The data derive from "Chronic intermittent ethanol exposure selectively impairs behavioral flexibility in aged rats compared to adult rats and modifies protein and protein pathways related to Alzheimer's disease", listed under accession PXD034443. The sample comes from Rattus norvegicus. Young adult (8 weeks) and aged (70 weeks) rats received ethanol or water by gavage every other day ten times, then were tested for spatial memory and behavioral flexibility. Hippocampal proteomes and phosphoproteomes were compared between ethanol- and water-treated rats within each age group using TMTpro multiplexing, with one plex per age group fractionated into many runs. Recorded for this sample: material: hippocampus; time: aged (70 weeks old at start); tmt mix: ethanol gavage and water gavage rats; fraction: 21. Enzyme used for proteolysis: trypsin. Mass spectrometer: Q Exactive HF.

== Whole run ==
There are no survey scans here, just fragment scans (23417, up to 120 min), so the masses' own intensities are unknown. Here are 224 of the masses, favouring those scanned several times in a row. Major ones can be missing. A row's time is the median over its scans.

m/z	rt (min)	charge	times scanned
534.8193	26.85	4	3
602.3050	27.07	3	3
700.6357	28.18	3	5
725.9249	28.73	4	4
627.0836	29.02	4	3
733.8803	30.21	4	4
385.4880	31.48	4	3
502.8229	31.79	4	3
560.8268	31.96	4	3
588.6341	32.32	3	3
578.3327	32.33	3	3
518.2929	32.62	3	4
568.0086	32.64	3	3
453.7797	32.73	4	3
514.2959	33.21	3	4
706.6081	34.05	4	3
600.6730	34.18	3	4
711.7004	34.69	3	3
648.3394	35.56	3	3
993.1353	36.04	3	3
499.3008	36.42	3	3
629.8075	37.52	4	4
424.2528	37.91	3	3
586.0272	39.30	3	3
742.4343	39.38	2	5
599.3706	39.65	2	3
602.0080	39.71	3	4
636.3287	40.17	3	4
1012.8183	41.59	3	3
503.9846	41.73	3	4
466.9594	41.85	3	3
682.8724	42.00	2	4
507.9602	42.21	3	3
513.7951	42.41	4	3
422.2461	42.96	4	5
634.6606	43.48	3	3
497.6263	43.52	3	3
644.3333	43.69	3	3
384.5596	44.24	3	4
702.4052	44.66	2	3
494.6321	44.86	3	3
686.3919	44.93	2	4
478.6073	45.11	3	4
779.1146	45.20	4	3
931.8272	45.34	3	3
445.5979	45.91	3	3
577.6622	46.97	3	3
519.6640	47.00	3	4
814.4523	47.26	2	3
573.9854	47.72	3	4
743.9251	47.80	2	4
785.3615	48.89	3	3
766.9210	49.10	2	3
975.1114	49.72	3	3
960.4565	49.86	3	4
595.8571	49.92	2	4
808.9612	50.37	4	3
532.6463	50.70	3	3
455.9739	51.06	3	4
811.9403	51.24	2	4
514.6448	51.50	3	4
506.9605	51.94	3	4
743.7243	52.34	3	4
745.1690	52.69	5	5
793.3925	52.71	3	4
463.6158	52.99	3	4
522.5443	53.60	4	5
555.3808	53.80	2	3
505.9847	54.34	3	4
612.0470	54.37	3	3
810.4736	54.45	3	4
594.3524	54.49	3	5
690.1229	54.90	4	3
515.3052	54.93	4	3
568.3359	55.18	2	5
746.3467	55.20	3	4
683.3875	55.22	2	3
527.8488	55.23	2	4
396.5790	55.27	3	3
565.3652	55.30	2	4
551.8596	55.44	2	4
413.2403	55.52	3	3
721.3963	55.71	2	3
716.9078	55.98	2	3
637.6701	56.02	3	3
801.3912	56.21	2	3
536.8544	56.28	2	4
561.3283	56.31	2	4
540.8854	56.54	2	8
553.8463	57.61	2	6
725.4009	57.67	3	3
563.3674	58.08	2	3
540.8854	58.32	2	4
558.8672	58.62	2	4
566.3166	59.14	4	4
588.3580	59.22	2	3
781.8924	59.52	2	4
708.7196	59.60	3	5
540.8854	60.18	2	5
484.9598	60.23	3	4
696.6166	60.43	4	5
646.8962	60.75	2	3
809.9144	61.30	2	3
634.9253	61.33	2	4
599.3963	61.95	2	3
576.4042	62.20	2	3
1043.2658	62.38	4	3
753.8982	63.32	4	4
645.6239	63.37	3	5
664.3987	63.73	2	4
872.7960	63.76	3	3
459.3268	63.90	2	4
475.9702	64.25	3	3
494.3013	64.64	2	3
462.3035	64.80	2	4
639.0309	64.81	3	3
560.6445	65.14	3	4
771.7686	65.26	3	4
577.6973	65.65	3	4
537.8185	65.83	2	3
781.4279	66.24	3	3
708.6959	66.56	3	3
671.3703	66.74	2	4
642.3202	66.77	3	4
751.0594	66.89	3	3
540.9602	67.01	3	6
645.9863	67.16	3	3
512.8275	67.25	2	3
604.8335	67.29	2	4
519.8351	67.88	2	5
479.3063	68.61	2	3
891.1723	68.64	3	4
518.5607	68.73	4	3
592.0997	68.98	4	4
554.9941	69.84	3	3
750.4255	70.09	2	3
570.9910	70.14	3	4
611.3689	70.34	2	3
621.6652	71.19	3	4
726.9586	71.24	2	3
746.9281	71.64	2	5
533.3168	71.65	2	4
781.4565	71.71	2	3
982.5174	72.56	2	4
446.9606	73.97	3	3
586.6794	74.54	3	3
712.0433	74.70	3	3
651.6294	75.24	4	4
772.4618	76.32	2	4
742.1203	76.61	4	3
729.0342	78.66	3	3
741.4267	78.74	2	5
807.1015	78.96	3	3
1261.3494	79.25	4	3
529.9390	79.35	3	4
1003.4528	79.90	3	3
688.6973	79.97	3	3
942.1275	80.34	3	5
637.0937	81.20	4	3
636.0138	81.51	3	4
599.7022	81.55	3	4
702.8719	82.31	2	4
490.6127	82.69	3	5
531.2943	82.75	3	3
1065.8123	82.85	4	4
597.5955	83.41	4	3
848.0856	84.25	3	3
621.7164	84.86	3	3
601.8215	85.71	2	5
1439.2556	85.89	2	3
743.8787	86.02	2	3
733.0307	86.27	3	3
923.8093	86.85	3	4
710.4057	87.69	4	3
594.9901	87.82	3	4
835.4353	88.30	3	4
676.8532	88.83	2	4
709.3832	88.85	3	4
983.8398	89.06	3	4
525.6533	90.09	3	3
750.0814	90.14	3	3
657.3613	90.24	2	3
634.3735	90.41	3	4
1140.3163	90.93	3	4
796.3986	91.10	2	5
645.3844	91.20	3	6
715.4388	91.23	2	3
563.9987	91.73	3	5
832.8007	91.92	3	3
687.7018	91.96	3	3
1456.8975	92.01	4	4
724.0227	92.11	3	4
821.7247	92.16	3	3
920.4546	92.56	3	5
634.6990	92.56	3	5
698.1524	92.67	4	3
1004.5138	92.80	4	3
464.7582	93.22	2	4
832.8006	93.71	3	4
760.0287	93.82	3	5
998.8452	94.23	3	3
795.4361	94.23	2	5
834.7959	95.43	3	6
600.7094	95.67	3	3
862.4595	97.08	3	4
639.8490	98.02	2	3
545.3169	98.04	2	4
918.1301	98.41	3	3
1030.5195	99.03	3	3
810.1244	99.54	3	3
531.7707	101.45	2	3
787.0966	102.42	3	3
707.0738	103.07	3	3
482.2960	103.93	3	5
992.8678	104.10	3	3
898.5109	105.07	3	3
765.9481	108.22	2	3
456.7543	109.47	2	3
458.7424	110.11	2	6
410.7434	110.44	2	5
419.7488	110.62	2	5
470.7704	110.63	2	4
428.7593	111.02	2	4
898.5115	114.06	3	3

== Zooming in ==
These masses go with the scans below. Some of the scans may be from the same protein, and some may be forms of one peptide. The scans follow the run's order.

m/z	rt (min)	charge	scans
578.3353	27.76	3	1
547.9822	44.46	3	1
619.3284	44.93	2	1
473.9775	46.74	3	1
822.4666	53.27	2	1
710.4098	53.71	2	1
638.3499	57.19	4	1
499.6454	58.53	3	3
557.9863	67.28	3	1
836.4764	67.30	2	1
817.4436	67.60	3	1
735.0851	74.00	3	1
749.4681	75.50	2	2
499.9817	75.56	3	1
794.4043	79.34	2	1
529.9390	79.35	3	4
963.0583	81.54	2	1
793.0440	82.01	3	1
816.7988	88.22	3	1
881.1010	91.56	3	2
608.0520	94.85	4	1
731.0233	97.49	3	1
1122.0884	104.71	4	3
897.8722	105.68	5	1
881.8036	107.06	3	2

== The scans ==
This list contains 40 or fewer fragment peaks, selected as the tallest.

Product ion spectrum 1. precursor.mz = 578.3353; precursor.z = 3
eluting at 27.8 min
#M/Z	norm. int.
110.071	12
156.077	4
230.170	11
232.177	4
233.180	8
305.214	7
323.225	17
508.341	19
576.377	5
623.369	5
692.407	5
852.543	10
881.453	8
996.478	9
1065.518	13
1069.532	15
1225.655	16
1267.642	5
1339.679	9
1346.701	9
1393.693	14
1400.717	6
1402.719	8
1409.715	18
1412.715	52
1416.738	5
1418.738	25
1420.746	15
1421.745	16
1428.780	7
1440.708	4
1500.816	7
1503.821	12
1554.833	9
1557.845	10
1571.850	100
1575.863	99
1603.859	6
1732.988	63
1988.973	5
Ion assignments: 305.214 [whole tag] | 508.341 [y2] | 623.369 [y3] | 852.543 [b2] | 881.453 [y5] | 996.478 [y6] | 1225.655 [b5] | 1732.988 [precursor]
What it could be:
- [+304.2071]-K[+304.2071]DEEN[+0.9840]GK[+304.2071], probability 0.65

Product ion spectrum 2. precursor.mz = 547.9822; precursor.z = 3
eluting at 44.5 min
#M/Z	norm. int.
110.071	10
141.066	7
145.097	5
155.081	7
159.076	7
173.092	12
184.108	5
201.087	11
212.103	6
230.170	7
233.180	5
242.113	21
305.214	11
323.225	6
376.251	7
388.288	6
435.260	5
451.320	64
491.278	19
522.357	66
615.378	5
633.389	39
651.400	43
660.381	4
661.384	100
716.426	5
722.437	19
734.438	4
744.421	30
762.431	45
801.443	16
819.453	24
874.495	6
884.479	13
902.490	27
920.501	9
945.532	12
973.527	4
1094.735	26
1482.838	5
Ion assignments: 141.066 [internal-TG-H2O] | 145.097 [internal-TA-CO] | 155.081 [internal-TA-H2O] | 159.076 [internal-TG] | 173.092 [internal-TA] | 201.087 [internal-AE] | 305.214 [whole tag] | 376.251 [b1] | 451.320 [y1] | 491.278 [b2] | 522.357 [y2] | 633.389 [y3-H2O] | 651.400 [y3] | 661.384 [b4] | 722.437 [y4] | 734.438 [a5] | 744.421 [b5-H2O] | 762.431 [b5] | 801.443 [b6-H2O] | 819.453 [b6] | 902.490 [b7-H2O] | 920.501 [b7] | 973.527 [b8-H2O]
What it could be:
- [+304.2071]-ADGLTGTAEAK[+304.2071], probability 0.99

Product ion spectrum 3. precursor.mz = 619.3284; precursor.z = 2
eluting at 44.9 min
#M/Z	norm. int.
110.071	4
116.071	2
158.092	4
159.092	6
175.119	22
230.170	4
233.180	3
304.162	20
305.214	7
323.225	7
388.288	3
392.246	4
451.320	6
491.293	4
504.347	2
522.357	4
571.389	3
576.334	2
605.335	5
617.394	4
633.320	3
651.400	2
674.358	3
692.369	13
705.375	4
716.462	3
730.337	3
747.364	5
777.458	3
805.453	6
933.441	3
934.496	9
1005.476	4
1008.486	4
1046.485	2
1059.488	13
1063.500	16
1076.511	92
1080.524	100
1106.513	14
Ion assignments: 158.092 [y1-NH3] | 159.092 [W immonium] | 175.119 [y1] | 304.162 [y2] | 305.214 [whole tag] | 491.293 [b1] | 605.335 [b2] | 633.320 [y5] | 674.358 [b3-H2O] | 692.369 [b3] | 730.337 [y6-NH3] | 747.364 [y6] | 777.458 [a4] | 805.453 [b4] | 934.496 [b5]
What it could be:
- [+304.2071]-WNSIEER, probability 0.99

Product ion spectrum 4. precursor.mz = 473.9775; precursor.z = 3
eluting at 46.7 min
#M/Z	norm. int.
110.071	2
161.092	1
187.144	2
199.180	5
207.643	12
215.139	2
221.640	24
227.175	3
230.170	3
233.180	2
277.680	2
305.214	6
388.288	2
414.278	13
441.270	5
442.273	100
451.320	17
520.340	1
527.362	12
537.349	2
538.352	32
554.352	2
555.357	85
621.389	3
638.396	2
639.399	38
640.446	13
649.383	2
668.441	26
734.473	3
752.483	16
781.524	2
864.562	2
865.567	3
Ion assignments: 110.071 [H immonium] | 187.144 [internal-LT-CO] | 199.180 [internal-LL-CO] | 215.139 [internal-LT] | 221.640 [b1++] | 227.175 [internal-LL] | 305.214 [whole tag] | 414.278 [a1] | 442.273 [b1] | 451.320 [y1] | 520.340 [y2-H2O] | 527.362 [a2] | 537.349 [b2-H2O] | 538.352 [y2] | 555.357 [b2] | 621.389 [y3-H2O] | 639.399 [y3] | 640.446 [a3] | 668.441 [b3] | 734.473 [y4-H2O] | 752.483 [y4] | 781.524 [b4] | 864.562 [b5-H2O] | 865.567 [y5]
What it could be:
- [+304.2071]-HLLLTSK[+304.2071], probability 0.99

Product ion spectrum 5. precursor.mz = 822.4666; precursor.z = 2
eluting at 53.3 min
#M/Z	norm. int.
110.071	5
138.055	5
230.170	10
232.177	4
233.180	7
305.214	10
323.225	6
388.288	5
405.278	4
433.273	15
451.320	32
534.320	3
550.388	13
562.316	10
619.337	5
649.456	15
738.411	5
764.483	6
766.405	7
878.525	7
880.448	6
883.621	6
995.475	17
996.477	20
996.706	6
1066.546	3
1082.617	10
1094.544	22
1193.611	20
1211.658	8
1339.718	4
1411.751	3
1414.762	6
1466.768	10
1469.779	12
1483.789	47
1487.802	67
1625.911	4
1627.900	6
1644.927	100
Ion assignments: 305.214 [whole tag] | 405.278 [a1] | 433.273 [b1] | 451.320 [y1] | 534.320 [a2] | 550.388 [y2] | 562.316 [b2] | 619.337 [b3] | 649.456 [y3] | 738.411 [a4] | 764.483 [y4] | 766.405 [b4] | 878.525 [y5] | 880.448 [b5] | 995.475 [b6] | 996.477 [b6 iso1] | 1066.546 [a7] | 1082.617 [y7] | 1094.544 [b7] | 1193.611 [b8] | 1211.658 [y8]
What it could be:
- [+304.2071]-QEGFNDVVK[+304.2071], probability 0.99

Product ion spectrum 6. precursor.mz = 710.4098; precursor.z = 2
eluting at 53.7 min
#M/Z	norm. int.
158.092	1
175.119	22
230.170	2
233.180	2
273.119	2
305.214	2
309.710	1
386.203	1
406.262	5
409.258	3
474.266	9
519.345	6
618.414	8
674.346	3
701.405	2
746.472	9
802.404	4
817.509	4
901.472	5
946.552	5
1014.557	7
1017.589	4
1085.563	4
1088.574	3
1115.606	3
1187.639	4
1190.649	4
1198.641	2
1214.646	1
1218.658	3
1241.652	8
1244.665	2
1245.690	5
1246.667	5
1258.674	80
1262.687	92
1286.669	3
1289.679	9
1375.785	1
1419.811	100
Ion assignments: 158.092 [y1-NH3] | 175.119 [y1] | 273.119 [y2-NH3] | 305.214 [whole tag] | 386.203 [y3-NH3] | 406.262 [b1] | 474.266 [y4] | 519.345 [b2] | 618.414 [b3] | 674.346 [y6] | 701.405 [precursor-H2O++] | 746.472 [b4] | 802.404 [y7] | 817.509 [b5] | 901.472 [y8] | 946.552 [b6] | 1014.557 [y9] | 1017.589 [b7] | 1245.690 [b9] | 1419.811 [precursor]
What it could be:
- [+304.2071]-TLVQAEALDR, probability 0.99

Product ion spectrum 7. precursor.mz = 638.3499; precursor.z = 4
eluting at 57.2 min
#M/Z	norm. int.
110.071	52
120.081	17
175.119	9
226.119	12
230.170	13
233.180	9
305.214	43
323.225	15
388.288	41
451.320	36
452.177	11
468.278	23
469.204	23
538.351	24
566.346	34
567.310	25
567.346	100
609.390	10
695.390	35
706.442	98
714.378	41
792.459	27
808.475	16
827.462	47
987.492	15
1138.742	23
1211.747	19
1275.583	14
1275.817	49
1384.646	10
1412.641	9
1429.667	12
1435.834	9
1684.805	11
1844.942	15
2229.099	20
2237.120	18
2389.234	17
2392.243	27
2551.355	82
Ion assignments: 110.071 [H immonium] | 120.081 [F immonium] | 305.214 [whole tag] | 451.320 [y1] | 538.351 [y2] | 567.310 [b2] | 609.390 [y3] | 706.442 [y4] | 714.378 [b3] | 827.462 [b4] | 987.492 [b5] | 1138.742 [y5] | 1275.583 [b7] | 1384.646 [a8] | 1412.641 [b8] | 1435.834 [y7] | 1844.942 [b9]
What it could be:
- [+304.2071]-FDFLC[+57.0215]QC[+57.0215]HK[+304.2071]PASK[+304.2071], probability 0.99

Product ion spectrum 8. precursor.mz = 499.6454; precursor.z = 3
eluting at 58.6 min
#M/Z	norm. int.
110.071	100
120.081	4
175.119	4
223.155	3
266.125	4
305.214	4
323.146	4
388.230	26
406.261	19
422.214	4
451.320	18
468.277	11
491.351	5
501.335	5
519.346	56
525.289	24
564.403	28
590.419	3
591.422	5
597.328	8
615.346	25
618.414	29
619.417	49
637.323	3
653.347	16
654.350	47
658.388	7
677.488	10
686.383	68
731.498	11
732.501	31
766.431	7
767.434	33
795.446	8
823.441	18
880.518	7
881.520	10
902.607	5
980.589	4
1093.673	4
Ion assignments: 110.071 [H immonium] | 175.119 [y1] | 266.125 [internal-GAH] | 305.214 [whole tag] | 323.146 [internal-GAHG] | 388.230 [y4] | 406.261 [b1] | 491.351 [a2] | 501.335 [b2-H2O] | 519.346 [b2] | 525.289 [y5] | 590.419 [a3] | 618.414 [b3] | 653.347 [y7] | 731.498 [b4] | 766.431 [y8]
What it could be:
- [+304.2071]-TLVLLGAHGVGR, probability 0.99

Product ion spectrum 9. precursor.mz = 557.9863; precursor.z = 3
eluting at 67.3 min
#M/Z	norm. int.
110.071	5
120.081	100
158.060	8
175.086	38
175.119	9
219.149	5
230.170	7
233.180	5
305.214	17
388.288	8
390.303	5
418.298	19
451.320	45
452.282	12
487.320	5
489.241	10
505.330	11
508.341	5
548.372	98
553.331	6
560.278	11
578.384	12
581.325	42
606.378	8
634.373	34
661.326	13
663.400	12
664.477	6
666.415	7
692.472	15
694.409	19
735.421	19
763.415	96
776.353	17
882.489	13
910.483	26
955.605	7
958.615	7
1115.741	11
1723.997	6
Ion assignments: 120.081 [F immonium] | 305.214 [whole tag] | 390.303 [a1] | 418.298 [b1] | 451.320 [y1] | 487.320 [b2-H2O] | 505.330 [b2] | 548.372 [y2] | 606.378 [a3] | 634.373 [b3] | 663.400 [y3] | 735.421 [a4] | 763.415 [b4] | 882.489 [a5] | 910.483 [b5]
What it could be:
- [+304.2071]-LSEEFVDPK[+304.2071], probability 0.99

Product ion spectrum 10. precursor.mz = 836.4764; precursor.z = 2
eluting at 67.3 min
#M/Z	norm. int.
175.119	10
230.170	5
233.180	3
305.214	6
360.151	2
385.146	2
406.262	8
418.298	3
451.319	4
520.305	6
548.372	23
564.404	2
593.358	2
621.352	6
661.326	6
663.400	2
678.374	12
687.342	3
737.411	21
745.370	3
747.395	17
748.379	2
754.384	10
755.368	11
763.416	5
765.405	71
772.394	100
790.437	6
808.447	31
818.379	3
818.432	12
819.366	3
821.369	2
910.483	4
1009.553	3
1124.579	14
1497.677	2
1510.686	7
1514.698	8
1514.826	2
The same neutral mass as scan 9, at another charge and at about the same time. The peaks in common include scan 9's b1, b4, b5, y1, y2 and y3.
Ion assignments: 305.214 [whole tag] | 418.298 [b1] | 451.319 [y1] | 548.372 [y2] | 663.400 [y3] | 763.416 [b4] | 910.483 [b5] | 1009.553 [b6] | 1124.579 [b7]
What it could be:
- [+304.2071]-LSEEFVDPK[+304.2071], probability 0.90

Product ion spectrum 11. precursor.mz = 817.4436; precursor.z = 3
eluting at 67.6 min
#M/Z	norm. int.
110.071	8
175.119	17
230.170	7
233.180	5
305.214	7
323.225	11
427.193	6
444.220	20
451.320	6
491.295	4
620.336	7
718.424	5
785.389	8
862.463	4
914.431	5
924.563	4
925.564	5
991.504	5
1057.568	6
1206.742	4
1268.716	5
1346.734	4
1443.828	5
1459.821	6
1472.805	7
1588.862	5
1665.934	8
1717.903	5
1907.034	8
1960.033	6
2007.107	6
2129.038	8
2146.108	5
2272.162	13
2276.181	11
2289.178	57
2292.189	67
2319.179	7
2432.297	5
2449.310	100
Ion assignments: 175.119 [y1] | 305.214 [whole tag] | 427.193 [y4-NH3] | 444.220 [y4] | 491.295 [b1] | 620.336 [b2] | 785.389 [y7] | 862.463 [b4] | 914.431 [y8] | 991.504 [b5] | 1346.734 [y9] | 1459.821 [y10] | 1588.862 [y11] | 1665.934 [b8] | 1717.903 [y12] | 1960.033 [y14] | 2007.107 [b11]
What it could be:
- [+304.2071]-WEIEELK[+304.2071]ENQVPGDR, probability 0.99

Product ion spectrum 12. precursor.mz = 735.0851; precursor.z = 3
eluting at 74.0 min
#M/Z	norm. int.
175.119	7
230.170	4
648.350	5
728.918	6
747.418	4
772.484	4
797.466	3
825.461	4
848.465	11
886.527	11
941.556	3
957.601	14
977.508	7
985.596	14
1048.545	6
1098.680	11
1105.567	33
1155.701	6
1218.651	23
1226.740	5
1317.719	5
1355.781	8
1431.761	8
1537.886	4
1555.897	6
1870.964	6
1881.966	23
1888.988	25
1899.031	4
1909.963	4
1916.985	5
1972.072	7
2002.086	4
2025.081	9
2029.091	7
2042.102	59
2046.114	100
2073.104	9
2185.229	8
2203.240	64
Ion assignments: nothing assigned
What it could be: none found

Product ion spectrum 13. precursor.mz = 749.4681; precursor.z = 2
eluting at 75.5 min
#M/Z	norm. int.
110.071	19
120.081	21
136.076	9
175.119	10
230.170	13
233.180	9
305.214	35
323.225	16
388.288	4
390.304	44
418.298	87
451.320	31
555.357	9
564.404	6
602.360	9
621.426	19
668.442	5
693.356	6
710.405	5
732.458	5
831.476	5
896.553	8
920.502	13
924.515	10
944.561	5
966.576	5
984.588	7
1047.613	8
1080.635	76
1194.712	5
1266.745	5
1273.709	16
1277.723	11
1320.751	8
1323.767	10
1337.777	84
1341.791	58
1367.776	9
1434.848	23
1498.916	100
Ion assignments: 120.081 [F immonium] | 305.214 [whole tag] | 390.304 [a1] | 418.298 [b1] | 451.320 [y1] | 564.404 [y2] | 621.426 [y3] | 732.458 [y4-NH3] | 896.553 [y5] | 1047.613 [b7] | 1080.635 [y7]
What it could be:
- [+304.2071]-IPSFQGLK[+304.2071], probability 0.98

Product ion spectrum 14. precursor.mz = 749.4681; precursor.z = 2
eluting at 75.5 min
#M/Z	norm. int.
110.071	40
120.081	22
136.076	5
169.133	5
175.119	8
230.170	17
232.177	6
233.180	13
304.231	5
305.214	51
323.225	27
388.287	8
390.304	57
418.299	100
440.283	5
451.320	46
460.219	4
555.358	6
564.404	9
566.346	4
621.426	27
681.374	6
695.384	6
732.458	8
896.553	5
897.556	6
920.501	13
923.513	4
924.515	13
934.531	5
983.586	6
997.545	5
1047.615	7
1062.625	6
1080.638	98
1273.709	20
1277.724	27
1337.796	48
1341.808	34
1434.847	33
Same precursor as scan 13 and at about the same time. The peaks in common include scan 13's b1, b7, y1, y2, y3, y5 and y7.
Ion assignments: 120.081 [F immonium] | 305.214 [whole tag] | 390.304 [a1] | 418.299 [b1] | 451.320 [y1] | 460.219 [internal-PSFQ] | 564.404 [y2] | 621.426 [y3] | 732.458 [y4-NH3] | 896.553 [y5] | 934.531 [b6] | 983.586 [y6] | 1047.615 [b7] | 1062.625 [y7-H2O] | 1080.638 [y7]
What it could be:
- [+304.2071]-IPSFQGLK[+304.2071], probability 0.99

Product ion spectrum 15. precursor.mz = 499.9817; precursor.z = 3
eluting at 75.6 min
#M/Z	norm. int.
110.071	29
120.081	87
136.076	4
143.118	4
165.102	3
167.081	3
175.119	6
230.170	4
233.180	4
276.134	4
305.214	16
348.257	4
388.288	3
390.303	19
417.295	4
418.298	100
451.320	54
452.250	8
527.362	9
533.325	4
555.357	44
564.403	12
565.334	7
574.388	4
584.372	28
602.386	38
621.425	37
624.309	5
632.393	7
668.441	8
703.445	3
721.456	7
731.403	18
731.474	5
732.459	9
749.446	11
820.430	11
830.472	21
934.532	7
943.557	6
Same neutral mass as scan 13, at another charge and at about the same time. Recurring here: that scan's b1, y1, y2 and y3.
Ion assignments: 120.081 [F immonium] | 276.134 [internal-FQ] | 305.214 [whole tag] | 390.303 [a1] | 418.298 [b1] | 451.320 [y1] | 564.403 [y2] | 574.388 [a3] | 584.372 [b3-H2O] | 602.386 [b3] | 621.425 [y3] | 721.456 [a4] | 731.474 [y4-H2O] | 732.459 [y4-NH3] | 749.446 [b4] | 934.532 [b6]
What it could be:
- [+304.2071]-IPSFQGLK[+304.2071], probability 0.99
Probably co-isolated: [+304.2071]-LHLVESLLNR/3 at m/z 499.97, with 175.119 [y1] | 555.357 [b2] | 668.441 [b3] | 731.403 [y6] | 830.472 [y7] | 943.557 [y8]

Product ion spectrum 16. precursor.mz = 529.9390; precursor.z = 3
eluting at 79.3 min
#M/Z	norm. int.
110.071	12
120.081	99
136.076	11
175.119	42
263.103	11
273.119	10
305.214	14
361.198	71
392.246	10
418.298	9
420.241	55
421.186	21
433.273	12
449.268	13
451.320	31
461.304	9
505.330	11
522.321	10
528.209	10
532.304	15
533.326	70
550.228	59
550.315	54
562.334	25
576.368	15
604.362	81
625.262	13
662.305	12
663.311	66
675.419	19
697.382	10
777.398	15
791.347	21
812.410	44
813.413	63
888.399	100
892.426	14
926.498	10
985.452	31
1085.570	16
Ion assignments: 120.081 [F immonium] | 175.119 [y1] | 273.119 [y2-NH3] | 305.214 [whole tag] | 392.246 [b1] | 421.186 [y3] | 449.268 [b2] | 522.321 [a3] | 532.304 [b3-H2O] | 550.228 [y4] | 550.315 [b3] | 663.311 [y5] | 697.382 [b4] | 812.410 [b5]
What it could be:
- [+304.2071]-SGTFDLLEMDR, probability 0.99

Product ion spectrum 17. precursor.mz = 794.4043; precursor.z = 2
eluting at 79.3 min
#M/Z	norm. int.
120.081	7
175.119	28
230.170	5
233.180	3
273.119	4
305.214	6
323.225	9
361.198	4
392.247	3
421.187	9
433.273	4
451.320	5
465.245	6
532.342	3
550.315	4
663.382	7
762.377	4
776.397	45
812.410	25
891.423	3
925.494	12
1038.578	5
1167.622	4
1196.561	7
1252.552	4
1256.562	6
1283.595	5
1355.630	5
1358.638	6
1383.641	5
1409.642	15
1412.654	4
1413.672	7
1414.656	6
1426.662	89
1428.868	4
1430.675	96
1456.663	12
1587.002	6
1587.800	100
The same neutral mass as scan 16, in a different charge state and at about the same time. Shared peaks include scan 16's b1, b3, b5, y1 and y3.
Ion assignments: 120.081 [F immonium] | 175.119 [y1] | 273.119 [y2-NH3] | 305.214 [whole tag] | 392.247 [b1] | 421.187 [y3] | 550.315 [b3] | 776.397 [y6] | 812.410 [b5] | 891.423 [y7] | 925.494 [b6] | 1038.578 [b7] | 1167.622 [b8] | 1196.561 [y10] | 1587.800 [precursor]
What it could be:
- [+304.2071]-SGTFDLLEMDR, probability 0.99

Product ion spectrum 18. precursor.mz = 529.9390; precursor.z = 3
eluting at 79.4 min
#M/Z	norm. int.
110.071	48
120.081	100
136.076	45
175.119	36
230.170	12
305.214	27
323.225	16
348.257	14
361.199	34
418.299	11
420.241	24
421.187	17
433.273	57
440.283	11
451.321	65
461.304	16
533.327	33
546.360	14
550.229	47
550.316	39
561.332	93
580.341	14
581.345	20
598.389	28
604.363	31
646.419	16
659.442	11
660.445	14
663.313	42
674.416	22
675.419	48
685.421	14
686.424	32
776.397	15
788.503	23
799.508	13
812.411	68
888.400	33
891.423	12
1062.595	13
Same precursor as scan 16 and at about the same time. Recurring here: that scan's b3, b5, y1, y3, y4 and y5.
Ion assignments: 120.081 [F immonium] | 175.119 [y1] | 305.214 [whole tag] | 421.187 [y3] | 550.229 [y4] | 550.316 [b3] | 663.313 [y5] | 776.397 [y6] | 812.411 [b5] | 891.423 [y7]
What it could be:
- [+304.2071]-SGTFDLLEMDR, probability 0.99

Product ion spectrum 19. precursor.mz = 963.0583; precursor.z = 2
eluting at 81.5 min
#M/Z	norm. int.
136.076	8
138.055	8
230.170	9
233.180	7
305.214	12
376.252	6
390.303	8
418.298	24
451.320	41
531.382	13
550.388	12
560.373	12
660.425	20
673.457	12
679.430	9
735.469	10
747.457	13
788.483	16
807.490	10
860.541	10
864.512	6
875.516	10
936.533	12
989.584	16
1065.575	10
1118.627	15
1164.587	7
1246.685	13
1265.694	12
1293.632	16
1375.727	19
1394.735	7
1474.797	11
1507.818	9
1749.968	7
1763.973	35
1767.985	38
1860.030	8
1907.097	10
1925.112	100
Ion assignments: 305.214 [whole tag] | 390.303 [a1] | 418.298 [b1] | 451.320 [y1] | 531.382 [b2] | 550.388 [y2] | 660.425 [b3] | 679.430 [y3] | 747.457 [b4] | 807.490 [y4] | 860.541 [b5] | 936.533 [y5] | 989.584 [b6] | 1065.575 [y6] | 1118.627 [b7] | 1246.685 [b8] | 1265.694 [y8] | 1375.727 [b9] | 1394.735 [y9] | 1474.797 [b10] | 1507.818 [y10] | 1925.112 [precursor]
What it could be:
- [+304.2071]-LLESLEEQEVK[+304.2071], probability 0.99

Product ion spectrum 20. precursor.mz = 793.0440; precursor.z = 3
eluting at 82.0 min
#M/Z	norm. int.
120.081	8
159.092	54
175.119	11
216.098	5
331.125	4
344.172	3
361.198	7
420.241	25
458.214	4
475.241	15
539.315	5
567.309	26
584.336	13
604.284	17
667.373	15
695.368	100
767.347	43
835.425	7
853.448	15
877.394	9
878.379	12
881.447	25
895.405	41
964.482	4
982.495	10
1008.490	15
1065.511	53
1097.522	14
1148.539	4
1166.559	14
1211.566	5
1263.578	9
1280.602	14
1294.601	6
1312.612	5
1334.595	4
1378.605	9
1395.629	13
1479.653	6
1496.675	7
Ion assignments: 120.081 [F immonium] | 159.092 [W immonium] | 175.119 [y1] | 216.098 [internal-NT] | 331.125 [internal-TDN] | 344.172 [y2-NH3] | 361.198 [y2] | 420.241 [b1] | 458.214 [y3-NH3] | 475.241 [y3] | 539.315 [a2] | 567.309 [b2] | 604.284 [y4] | 667.373 [a3] | 695.368 [b3] | 767.347 [y5] | 853.448 [a4] | 877.394 [y6-H2O] | 878.379 [y6-NH3] | 881.447 [b4] | 895.405 [y6] | 964.482 [b5-H2O] | 982.495 [b5] | 1008.490 [y7] | 1065.511 [y8] | 1097.522 [b6] | 1148.539 [y9-H2O] | 1166.559 [y9] | 1211.566 [b7] | 1263.578 [y10-NH3] | 1280.602 [y10] | 1294.601 [b8-H2O] | 1312.612 [b8] | 1378.605 [y11-NH3] | 1395.629 [y11] | 1479.653 [y12-NH3] | 1496.675 [y12]
What it could be:
- [+304.2071]-DFQWTDNTGLQYENWR, probability 0.99

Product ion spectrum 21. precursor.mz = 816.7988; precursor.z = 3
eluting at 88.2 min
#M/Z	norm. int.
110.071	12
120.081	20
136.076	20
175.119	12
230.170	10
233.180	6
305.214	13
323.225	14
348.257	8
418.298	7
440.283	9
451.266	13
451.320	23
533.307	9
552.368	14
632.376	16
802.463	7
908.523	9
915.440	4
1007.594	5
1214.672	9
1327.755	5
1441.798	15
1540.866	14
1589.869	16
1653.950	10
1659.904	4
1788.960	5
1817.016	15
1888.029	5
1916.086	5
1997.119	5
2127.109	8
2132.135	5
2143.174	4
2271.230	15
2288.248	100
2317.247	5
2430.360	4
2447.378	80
Ion assignments: 136.076 [Y immonium] | 175.119 [y1] | 305.214 [whole tag] | 451.266 [y3] | 533.307 [b2] | 632.376 [b3] | 908.523 [b5] | 1007.594 [b6] | 1214.672 [y7] | 1327.755 [y8] | 1441.798 [y9] | 1540.866 [y10] | 1653.950 [y11] | 1817.016 [y12] | 1916.086 [y13] | 2143.174 [b13-H2O]
What it could be:
- [+304.2071]-PMVYLVNLSEK[+304.2071]DYIR, probability 0.99

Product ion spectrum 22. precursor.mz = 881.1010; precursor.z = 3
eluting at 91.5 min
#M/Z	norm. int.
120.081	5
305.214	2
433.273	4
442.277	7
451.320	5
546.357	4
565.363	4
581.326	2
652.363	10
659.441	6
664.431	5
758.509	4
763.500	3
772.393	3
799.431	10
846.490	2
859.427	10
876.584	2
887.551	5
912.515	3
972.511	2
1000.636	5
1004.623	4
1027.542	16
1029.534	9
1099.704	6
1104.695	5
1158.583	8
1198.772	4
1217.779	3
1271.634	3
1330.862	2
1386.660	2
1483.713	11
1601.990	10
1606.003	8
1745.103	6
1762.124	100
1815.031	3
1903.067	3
Ion assignments: 120.081 [F immonium] | 305.214 [whole tag] | 442.277 [y4] | 581.326 [b2] | 652.363 [b3] | 772.393 [y7] | 799.431 [b4] | 859.427 [y8] | 912.515 [b5] | 972.511 [y9] | 1027.542 [b6] | 1029.534 [y10] | 1158.583 [b7] | 1271.634 [y13] | 1386.660 [y14] | 1483.713 [y15]
What it could be:
- [+304.2071]-EFAFLDMPDGGQGISSQDGPLR, probability 0.99

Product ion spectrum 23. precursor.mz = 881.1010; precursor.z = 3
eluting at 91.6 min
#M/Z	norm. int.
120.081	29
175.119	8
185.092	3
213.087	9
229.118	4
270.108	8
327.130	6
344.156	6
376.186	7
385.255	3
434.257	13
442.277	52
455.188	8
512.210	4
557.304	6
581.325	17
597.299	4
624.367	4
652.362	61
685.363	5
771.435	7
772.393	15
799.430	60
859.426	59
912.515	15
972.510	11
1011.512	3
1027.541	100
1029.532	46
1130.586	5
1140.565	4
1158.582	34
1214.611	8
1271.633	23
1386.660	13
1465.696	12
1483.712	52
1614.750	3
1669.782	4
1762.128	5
Same precursor as scan 22 and at about the same time. Shared peaks include that scan's y4, y7, y8, y9, y10, y13, y14 and y15.
Ion assignments: 120.081 [F immonium] | 175.119 [y1] | 185.092 [internal-PD-CO] | 213.087 [internal-PD] | 229.118 [internal-LD] | 270.108 [internal-PDG] | 327.130 [internal-PDGG] | 376.186 [internal-FLD] | 385.255 [y3] | 434.257 [b1] | 442.277 [y4] | 455.188 [internal-PDGGQ] | 512.210 [internal-PDGGQG] | 557.304 [y5] | 581.325 [b2] | 624.367 [a3] | 652.362 [b3] | 685.363 [y6] | 771.435 [a4] | 772.393 [y7] | 799.430 [b4] | 859.426 [y8] | 912.515 [b5] | 972.510 [y9] | 1011.512 [y10-H2O] | 1027.541 [b6] | 1029.532 [y10] | 1130.586 [a7] | 1140.565 [b7-H2O] | 1158.582 [b7] | 1214.611 [y12] | 1271.633 [y13] | 1386.660 [y14] | 1465.696 [y15-H2O] | 1483.712 [y15] | 1614.750 [y16] | 1669.782 [b13]
What it could be:
- [+304.2071]-EFAFLDMPDGGQGISSQDGPLR, probability 0.99

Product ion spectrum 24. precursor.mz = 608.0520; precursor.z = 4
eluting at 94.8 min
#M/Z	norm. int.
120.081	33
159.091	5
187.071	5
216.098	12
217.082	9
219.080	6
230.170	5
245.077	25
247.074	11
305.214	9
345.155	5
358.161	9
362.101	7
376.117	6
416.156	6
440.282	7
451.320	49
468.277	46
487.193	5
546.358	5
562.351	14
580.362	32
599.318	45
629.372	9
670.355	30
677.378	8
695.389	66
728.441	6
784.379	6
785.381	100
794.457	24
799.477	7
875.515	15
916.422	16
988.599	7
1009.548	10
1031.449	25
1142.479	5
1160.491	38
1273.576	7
Ion assignments: 120.081 [F immonium] | 187.071 [internal-AD] | 216.098 [internal-SQ] | 217.082 [internal-N[+0.9840]E-CO] | 219.080 [internal-DM-CO] | 245.077 [internal-N[+0.9840]E] | 247.074 [internal-DM] | 305.214 [whole tag] | 358.161 [internal-N[+0.9840]EL] | 362.101 [internal-DMN[+0.9840]] | 376.117 [internal-MN[+0.9840]E] | 440.282 [a1] | 451.320 [y1] | 468.277 [b1] | 562.351 [y2-H2O] | 580.362 [y2] | 599.318 [b2] | 670.355 [b3] | 677.378 [y3-H2O] | 695.389 [y3] | 785.381 [b4] | 794.457 [y4] | 916.422 [b5] | 1009.548 [y6] | 1031.449 [b6] | 1142.479 [b7-H2O] | 1160.491 [b7] | 1273.576 [b8]
What it could be:
- [+304.2071]-YMADMN[+0.9840]ELFSQVDEK[+304.2071], probability 0.99

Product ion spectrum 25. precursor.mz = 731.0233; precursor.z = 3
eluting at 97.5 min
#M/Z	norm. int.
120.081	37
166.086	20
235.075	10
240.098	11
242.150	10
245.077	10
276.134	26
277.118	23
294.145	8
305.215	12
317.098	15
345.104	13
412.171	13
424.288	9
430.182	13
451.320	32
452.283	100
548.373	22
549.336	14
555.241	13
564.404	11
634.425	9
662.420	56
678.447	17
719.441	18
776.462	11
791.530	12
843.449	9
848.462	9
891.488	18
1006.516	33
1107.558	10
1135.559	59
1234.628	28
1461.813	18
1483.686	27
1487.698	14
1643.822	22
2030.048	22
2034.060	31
Ion assignments: 120.081 [F immonium] | 166.086 [y1] | 235.075 [internal-M[+15.9949]S] | 242.150 [internal-LQ] | 245.077 [internal-DE] | 276.134 [y2-H2O] | 277.118 [y2-NH3] | 294.145 [y2] | 305.215 [whole tag] | 345.104 [internal-GGDD] | 424.288 [a1] | 452.283 [b1] | 549.336 [b2] | 555.241 [internal-PLGGDD] | 634.425 [a3] | 662.420 [b3] | 719.441 [b4] | 776.462 [b5] | 891.488 [b6] | 1006.516 [b7] | 1107.558 [a8] | 1135.559 [b8] | 1234.628 [b9]
What it could be:
- [+304.2071]-FPLGGDDEVM[+15.9949]SSTLQQF, probability 0.99

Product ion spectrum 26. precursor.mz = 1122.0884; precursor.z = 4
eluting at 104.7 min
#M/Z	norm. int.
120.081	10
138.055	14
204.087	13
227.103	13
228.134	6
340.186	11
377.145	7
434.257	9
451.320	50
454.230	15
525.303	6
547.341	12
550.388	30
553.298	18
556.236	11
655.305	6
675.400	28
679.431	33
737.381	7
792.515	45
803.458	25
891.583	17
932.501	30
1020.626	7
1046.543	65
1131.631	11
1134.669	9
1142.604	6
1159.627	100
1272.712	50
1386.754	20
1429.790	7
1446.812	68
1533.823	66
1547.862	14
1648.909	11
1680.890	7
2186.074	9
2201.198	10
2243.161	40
Ion assignments: 120.081 [F immonium] | 227.103 [internal-PE] | 228.134 [internal-NI] | 340.186 [internal-PEI] | 377.145 [internal-DNF] | 434.257 [b1] | 451.320 [y1] | 454.230 [internal-PEIN] | 547.341 [b2] | 550.388 [y2] | 553.298 [internal-PEINV] | 556.236 [internal-PSQNE] | 655.305 [internal-PSQNEV] | 675.400 [b3] | 679.431 [y3] | 792.515 [y4] | 803.458 [b4] | 891.583 [y5] | 932.501 [b5] | 1020.626 [y6] | 1046.543 [b6] | 1131.631 [a7] | 1134.669 [y7] | 1142.604 [b7-NH3] | 1159.627 [b7] | 1272.712 [b8] | 1386.754 [b9] | 1429.790 [y10-NH3] | 1446.812 [y10] | 1533.823 [b10] | 1547.862 [y11] | 1648.909 [y12] | 1680.890 [b11] | 2186.074 [b15] | 2201.198 [y17] | 2243.161 [precursor++]
What it could be:
- [+304.2071]-ELQQENIINFFEDNFVPEINVTTPSQNEVLEVK[+304.2071], probability 0.99

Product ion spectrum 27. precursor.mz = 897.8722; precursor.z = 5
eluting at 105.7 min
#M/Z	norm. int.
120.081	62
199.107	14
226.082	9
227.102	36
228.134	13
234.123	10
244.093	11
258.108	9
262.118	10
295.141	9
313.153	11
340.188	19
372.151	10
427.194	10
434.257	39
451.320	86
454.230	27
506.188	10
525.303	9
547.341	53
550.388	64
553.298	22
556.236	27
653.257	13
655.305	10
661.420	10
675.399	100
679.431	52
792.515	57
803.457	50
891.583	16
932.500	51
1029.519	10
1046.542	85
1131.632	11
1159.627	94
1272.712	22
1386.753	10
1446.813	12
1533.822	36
Same neutral mass as scan 26, at another charge. Recurring here: that scan's b9, b10, y1, y2, y3, y4, y5 and y10.
Ion assignments: 120.081 [F immonium] | 199.107 [internal-TP] | 226.082 [internal-EN-H2O] | 227.102 [internal-PE] | 228.134 [internal-NI] | 234.123 [internal-NF-CO] | 244.093 [internal-EN] | 258.108 [internal-QE] | 262.118 [internal-NF] | 295.141 [internal-PSQ-H2O] | 313.153 [internal-PSQ] | 340.188 [internal-PEI] | 372.151 [internal-QEN] | 427.194 [internal-PSQN] | 434.257 [b1] | 451.320 [y1] | 454.230 [internal-PEIN] | 506.188 [internal-FEDN] | 547.341 [b2] | 550.388 [y2] | 553.298 [internal-PEINV] | 556.236 [internal-PSQNE] | 655.305 [internal-PSQNEV] | 661.420 [y3-H2O] | 675.399 [b3] | 679.431 [y3] | 792.515 [y4] | 803.457 [b4] | 891.583 [y5] | 932.500 [b5] | 1029.519 [b6-NH3] | 1046.542 [b6] | 1131.632 [a7] | 1159.627 [b7] | 1272.712 [b8] | 1386.753 [b9] | 1446.813 [y10] | 1533.822 [b10]
What it could be:
- [+304.2071]-ELQQENIINFFEDNFVPEINVTTPSQNEVLEVK[+304.2071], probability 0.99

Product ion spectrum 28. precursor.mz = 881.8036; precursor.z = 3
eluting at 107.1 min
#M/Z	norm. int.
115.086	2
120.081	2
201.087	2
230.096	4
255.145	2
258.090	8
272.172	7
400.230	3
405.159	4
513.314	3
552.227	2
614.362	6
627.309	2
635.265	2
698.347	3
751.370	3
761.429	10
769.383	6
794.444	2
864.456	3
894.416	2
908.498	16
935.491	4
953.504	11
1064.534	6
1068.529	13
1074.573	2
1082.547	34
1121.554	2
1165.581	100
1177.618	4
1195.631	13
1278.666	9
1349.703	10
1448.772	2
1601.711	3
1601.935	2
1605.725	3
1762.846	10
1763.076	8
Ion assignments: 120.081 [F immonium] | 201.087 [internal-AE] | 230.096 [internal-PC[+57.0215]-CO] | 255.145 [y2-NH3] | 258.090 [internal-PC[+57.0215]] | 272.172 [y2] | 400.230 [y3] | 405.159 [internal-PC[+57.0215]F] | 513.314 [y4] | 552.227 [internal-PC[+57.0215]FF] | 614.362 [y5] | 627.309 [b7] | 698.347 [b8] | 751.370 [b9-H2O] | 761.429 [y6] | 769.383 [b9] | 864.456 [b10-H2O] | 908.498 [y7] | 935.491 [b11-H2O] | 953.504 [b11] | 1064.534 [b12-H2O] | 1068.529 [y8] | 1082.547 [b12] | 1165.581 [y9] | 1177.618 [b13-H2O] | 1195.631 [b13] | 1278.666 [y10] | 1349.703 [y11] | 1448.772 [y12]
What it could be:
- SGSGPIQAALAELVALPC[+57.0215]FFTLQPR, probability 0.99

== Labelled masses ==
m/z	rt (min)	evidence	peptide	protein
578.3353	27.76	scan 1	[+304.2071]-K[+304.2071]DEEN[+0.9840]GK[+304.2071] (uncertain)	Cask, if the peptide is right
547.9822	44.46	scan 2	[+304.2071]-ADGLTGTAEAK[+304.2071]	Agap1
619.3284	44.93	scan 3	[+304.2071]-WNSIEER	Stub1
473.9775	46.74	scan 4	[+304.2071]-HLLLTSK[+304.2071]	Ola1
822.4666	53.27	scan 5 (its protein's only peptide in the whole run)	[+304.2071]-QEGFNDVVK[+304.2071]	Qrsl1 (rests on one peptide)
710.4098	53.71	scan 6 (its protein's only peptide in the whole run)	[+304.2071]-TLVQAEALDR	Ak4 (rests on one peptide)
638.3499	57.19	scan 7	[+304.2071]-FDFLC[+57.0215]QC[+57.0215]HK[+304.2071]PASK[+304.2071]	Ola1
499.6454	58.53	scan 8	[+304.2071]-TLVLLGAHGVGR	Cask
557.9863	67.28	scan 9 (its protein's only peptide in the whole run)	[+304.2071]-LSEEFVDPK[+304.2071]	Vangl2 (rests on one peptide)
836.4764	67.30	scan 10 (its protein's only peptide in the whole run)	[+304.2071]-LSEEFVDPK[+304.2071]	Vangl2 (rests on one peptide)
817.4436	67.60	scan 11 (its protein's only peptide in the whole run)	[+304.2071]-WEIEELK[+304.2071]ENQVPGDR	Clgn (rests on one peptide)
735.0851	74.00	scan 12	unassigned	-
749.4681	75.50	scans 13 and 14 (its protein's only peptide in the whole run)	[+304.2071]-IPSFQGLK[+304.2071]	Npl (rests on one peptide)
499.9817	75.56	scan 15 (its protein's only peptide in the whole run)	[+304.2071]-IPSFQGLK[+304.2071]	Npl (rests on one peptide)
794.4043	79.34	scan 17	[+304.2071]-SGTFDLLEMDR	Pank4
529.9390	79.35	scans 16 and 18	[+304.2071]-SGTFDLLEMDR	Pank4
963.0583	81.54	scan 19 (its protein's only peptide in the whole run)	[+304.2071]-LLESLEEQEVK[+304.2071]	Ankrd46 (rests on one peptide)
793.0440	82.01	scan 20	[+304.2071]-DFQWTDNTGLQYENWR	Ncan
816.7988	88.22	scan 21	[+304.2071]-PMVYLVNLSEK[+304.2071]DYIR	Ola1
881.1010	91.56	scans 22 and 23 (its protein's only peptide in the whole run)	[+304.2071]-EFAFLDMPDGGQGISSQDGPLR	Gsdme (rests on one peptide)
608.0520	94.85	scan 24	[+304.2071]-YMADMN[+0.9840]ELFSQVDEK[+304.2071]	Stub1
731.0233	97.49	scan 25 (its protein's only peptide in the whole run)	[+304.2071]-FPLGGDDEVM[+15.9949]SSTLQQF	Appl1 (rests on one peptide)
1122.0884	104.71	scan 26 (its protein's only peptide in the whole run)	[+304.2071]-ELQQENIINFFEDNFVPEINVTTPSQNEVLEVK[+304.2071]	Amph (rests on one peptide)
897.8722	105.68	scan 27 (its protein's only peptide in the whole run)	[+304.2071]-ELQQENIINFFEDNFVPEINVTTPSQNEVLEVK[+304.2071]	Amph (rests on one peptide)
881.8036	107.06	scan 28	SGSGPIQAALAELVALPC[+57.0215]FFTLQPR	Ncan

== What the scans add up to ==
- Scans 3 and 24: 2 peptides of E3 ubiquitin-protein ligase CHIP (Stub1, A6HD62). These scans cover residues 148-154 and 208-222 of its 304 residues.
- Scans 4, 7 and 21: 3 peptides of Obg-like ATPase 1 (Ola1, A0JPJ7). These scans cover residues 71-83 and 217-238 of its 396 residues.
- Scans 20 and 28: 2 peptides of Neurocan core protein (Ncan, P55067). These scans cover residues 41-65 and 1096-1111 of its 1257 residues.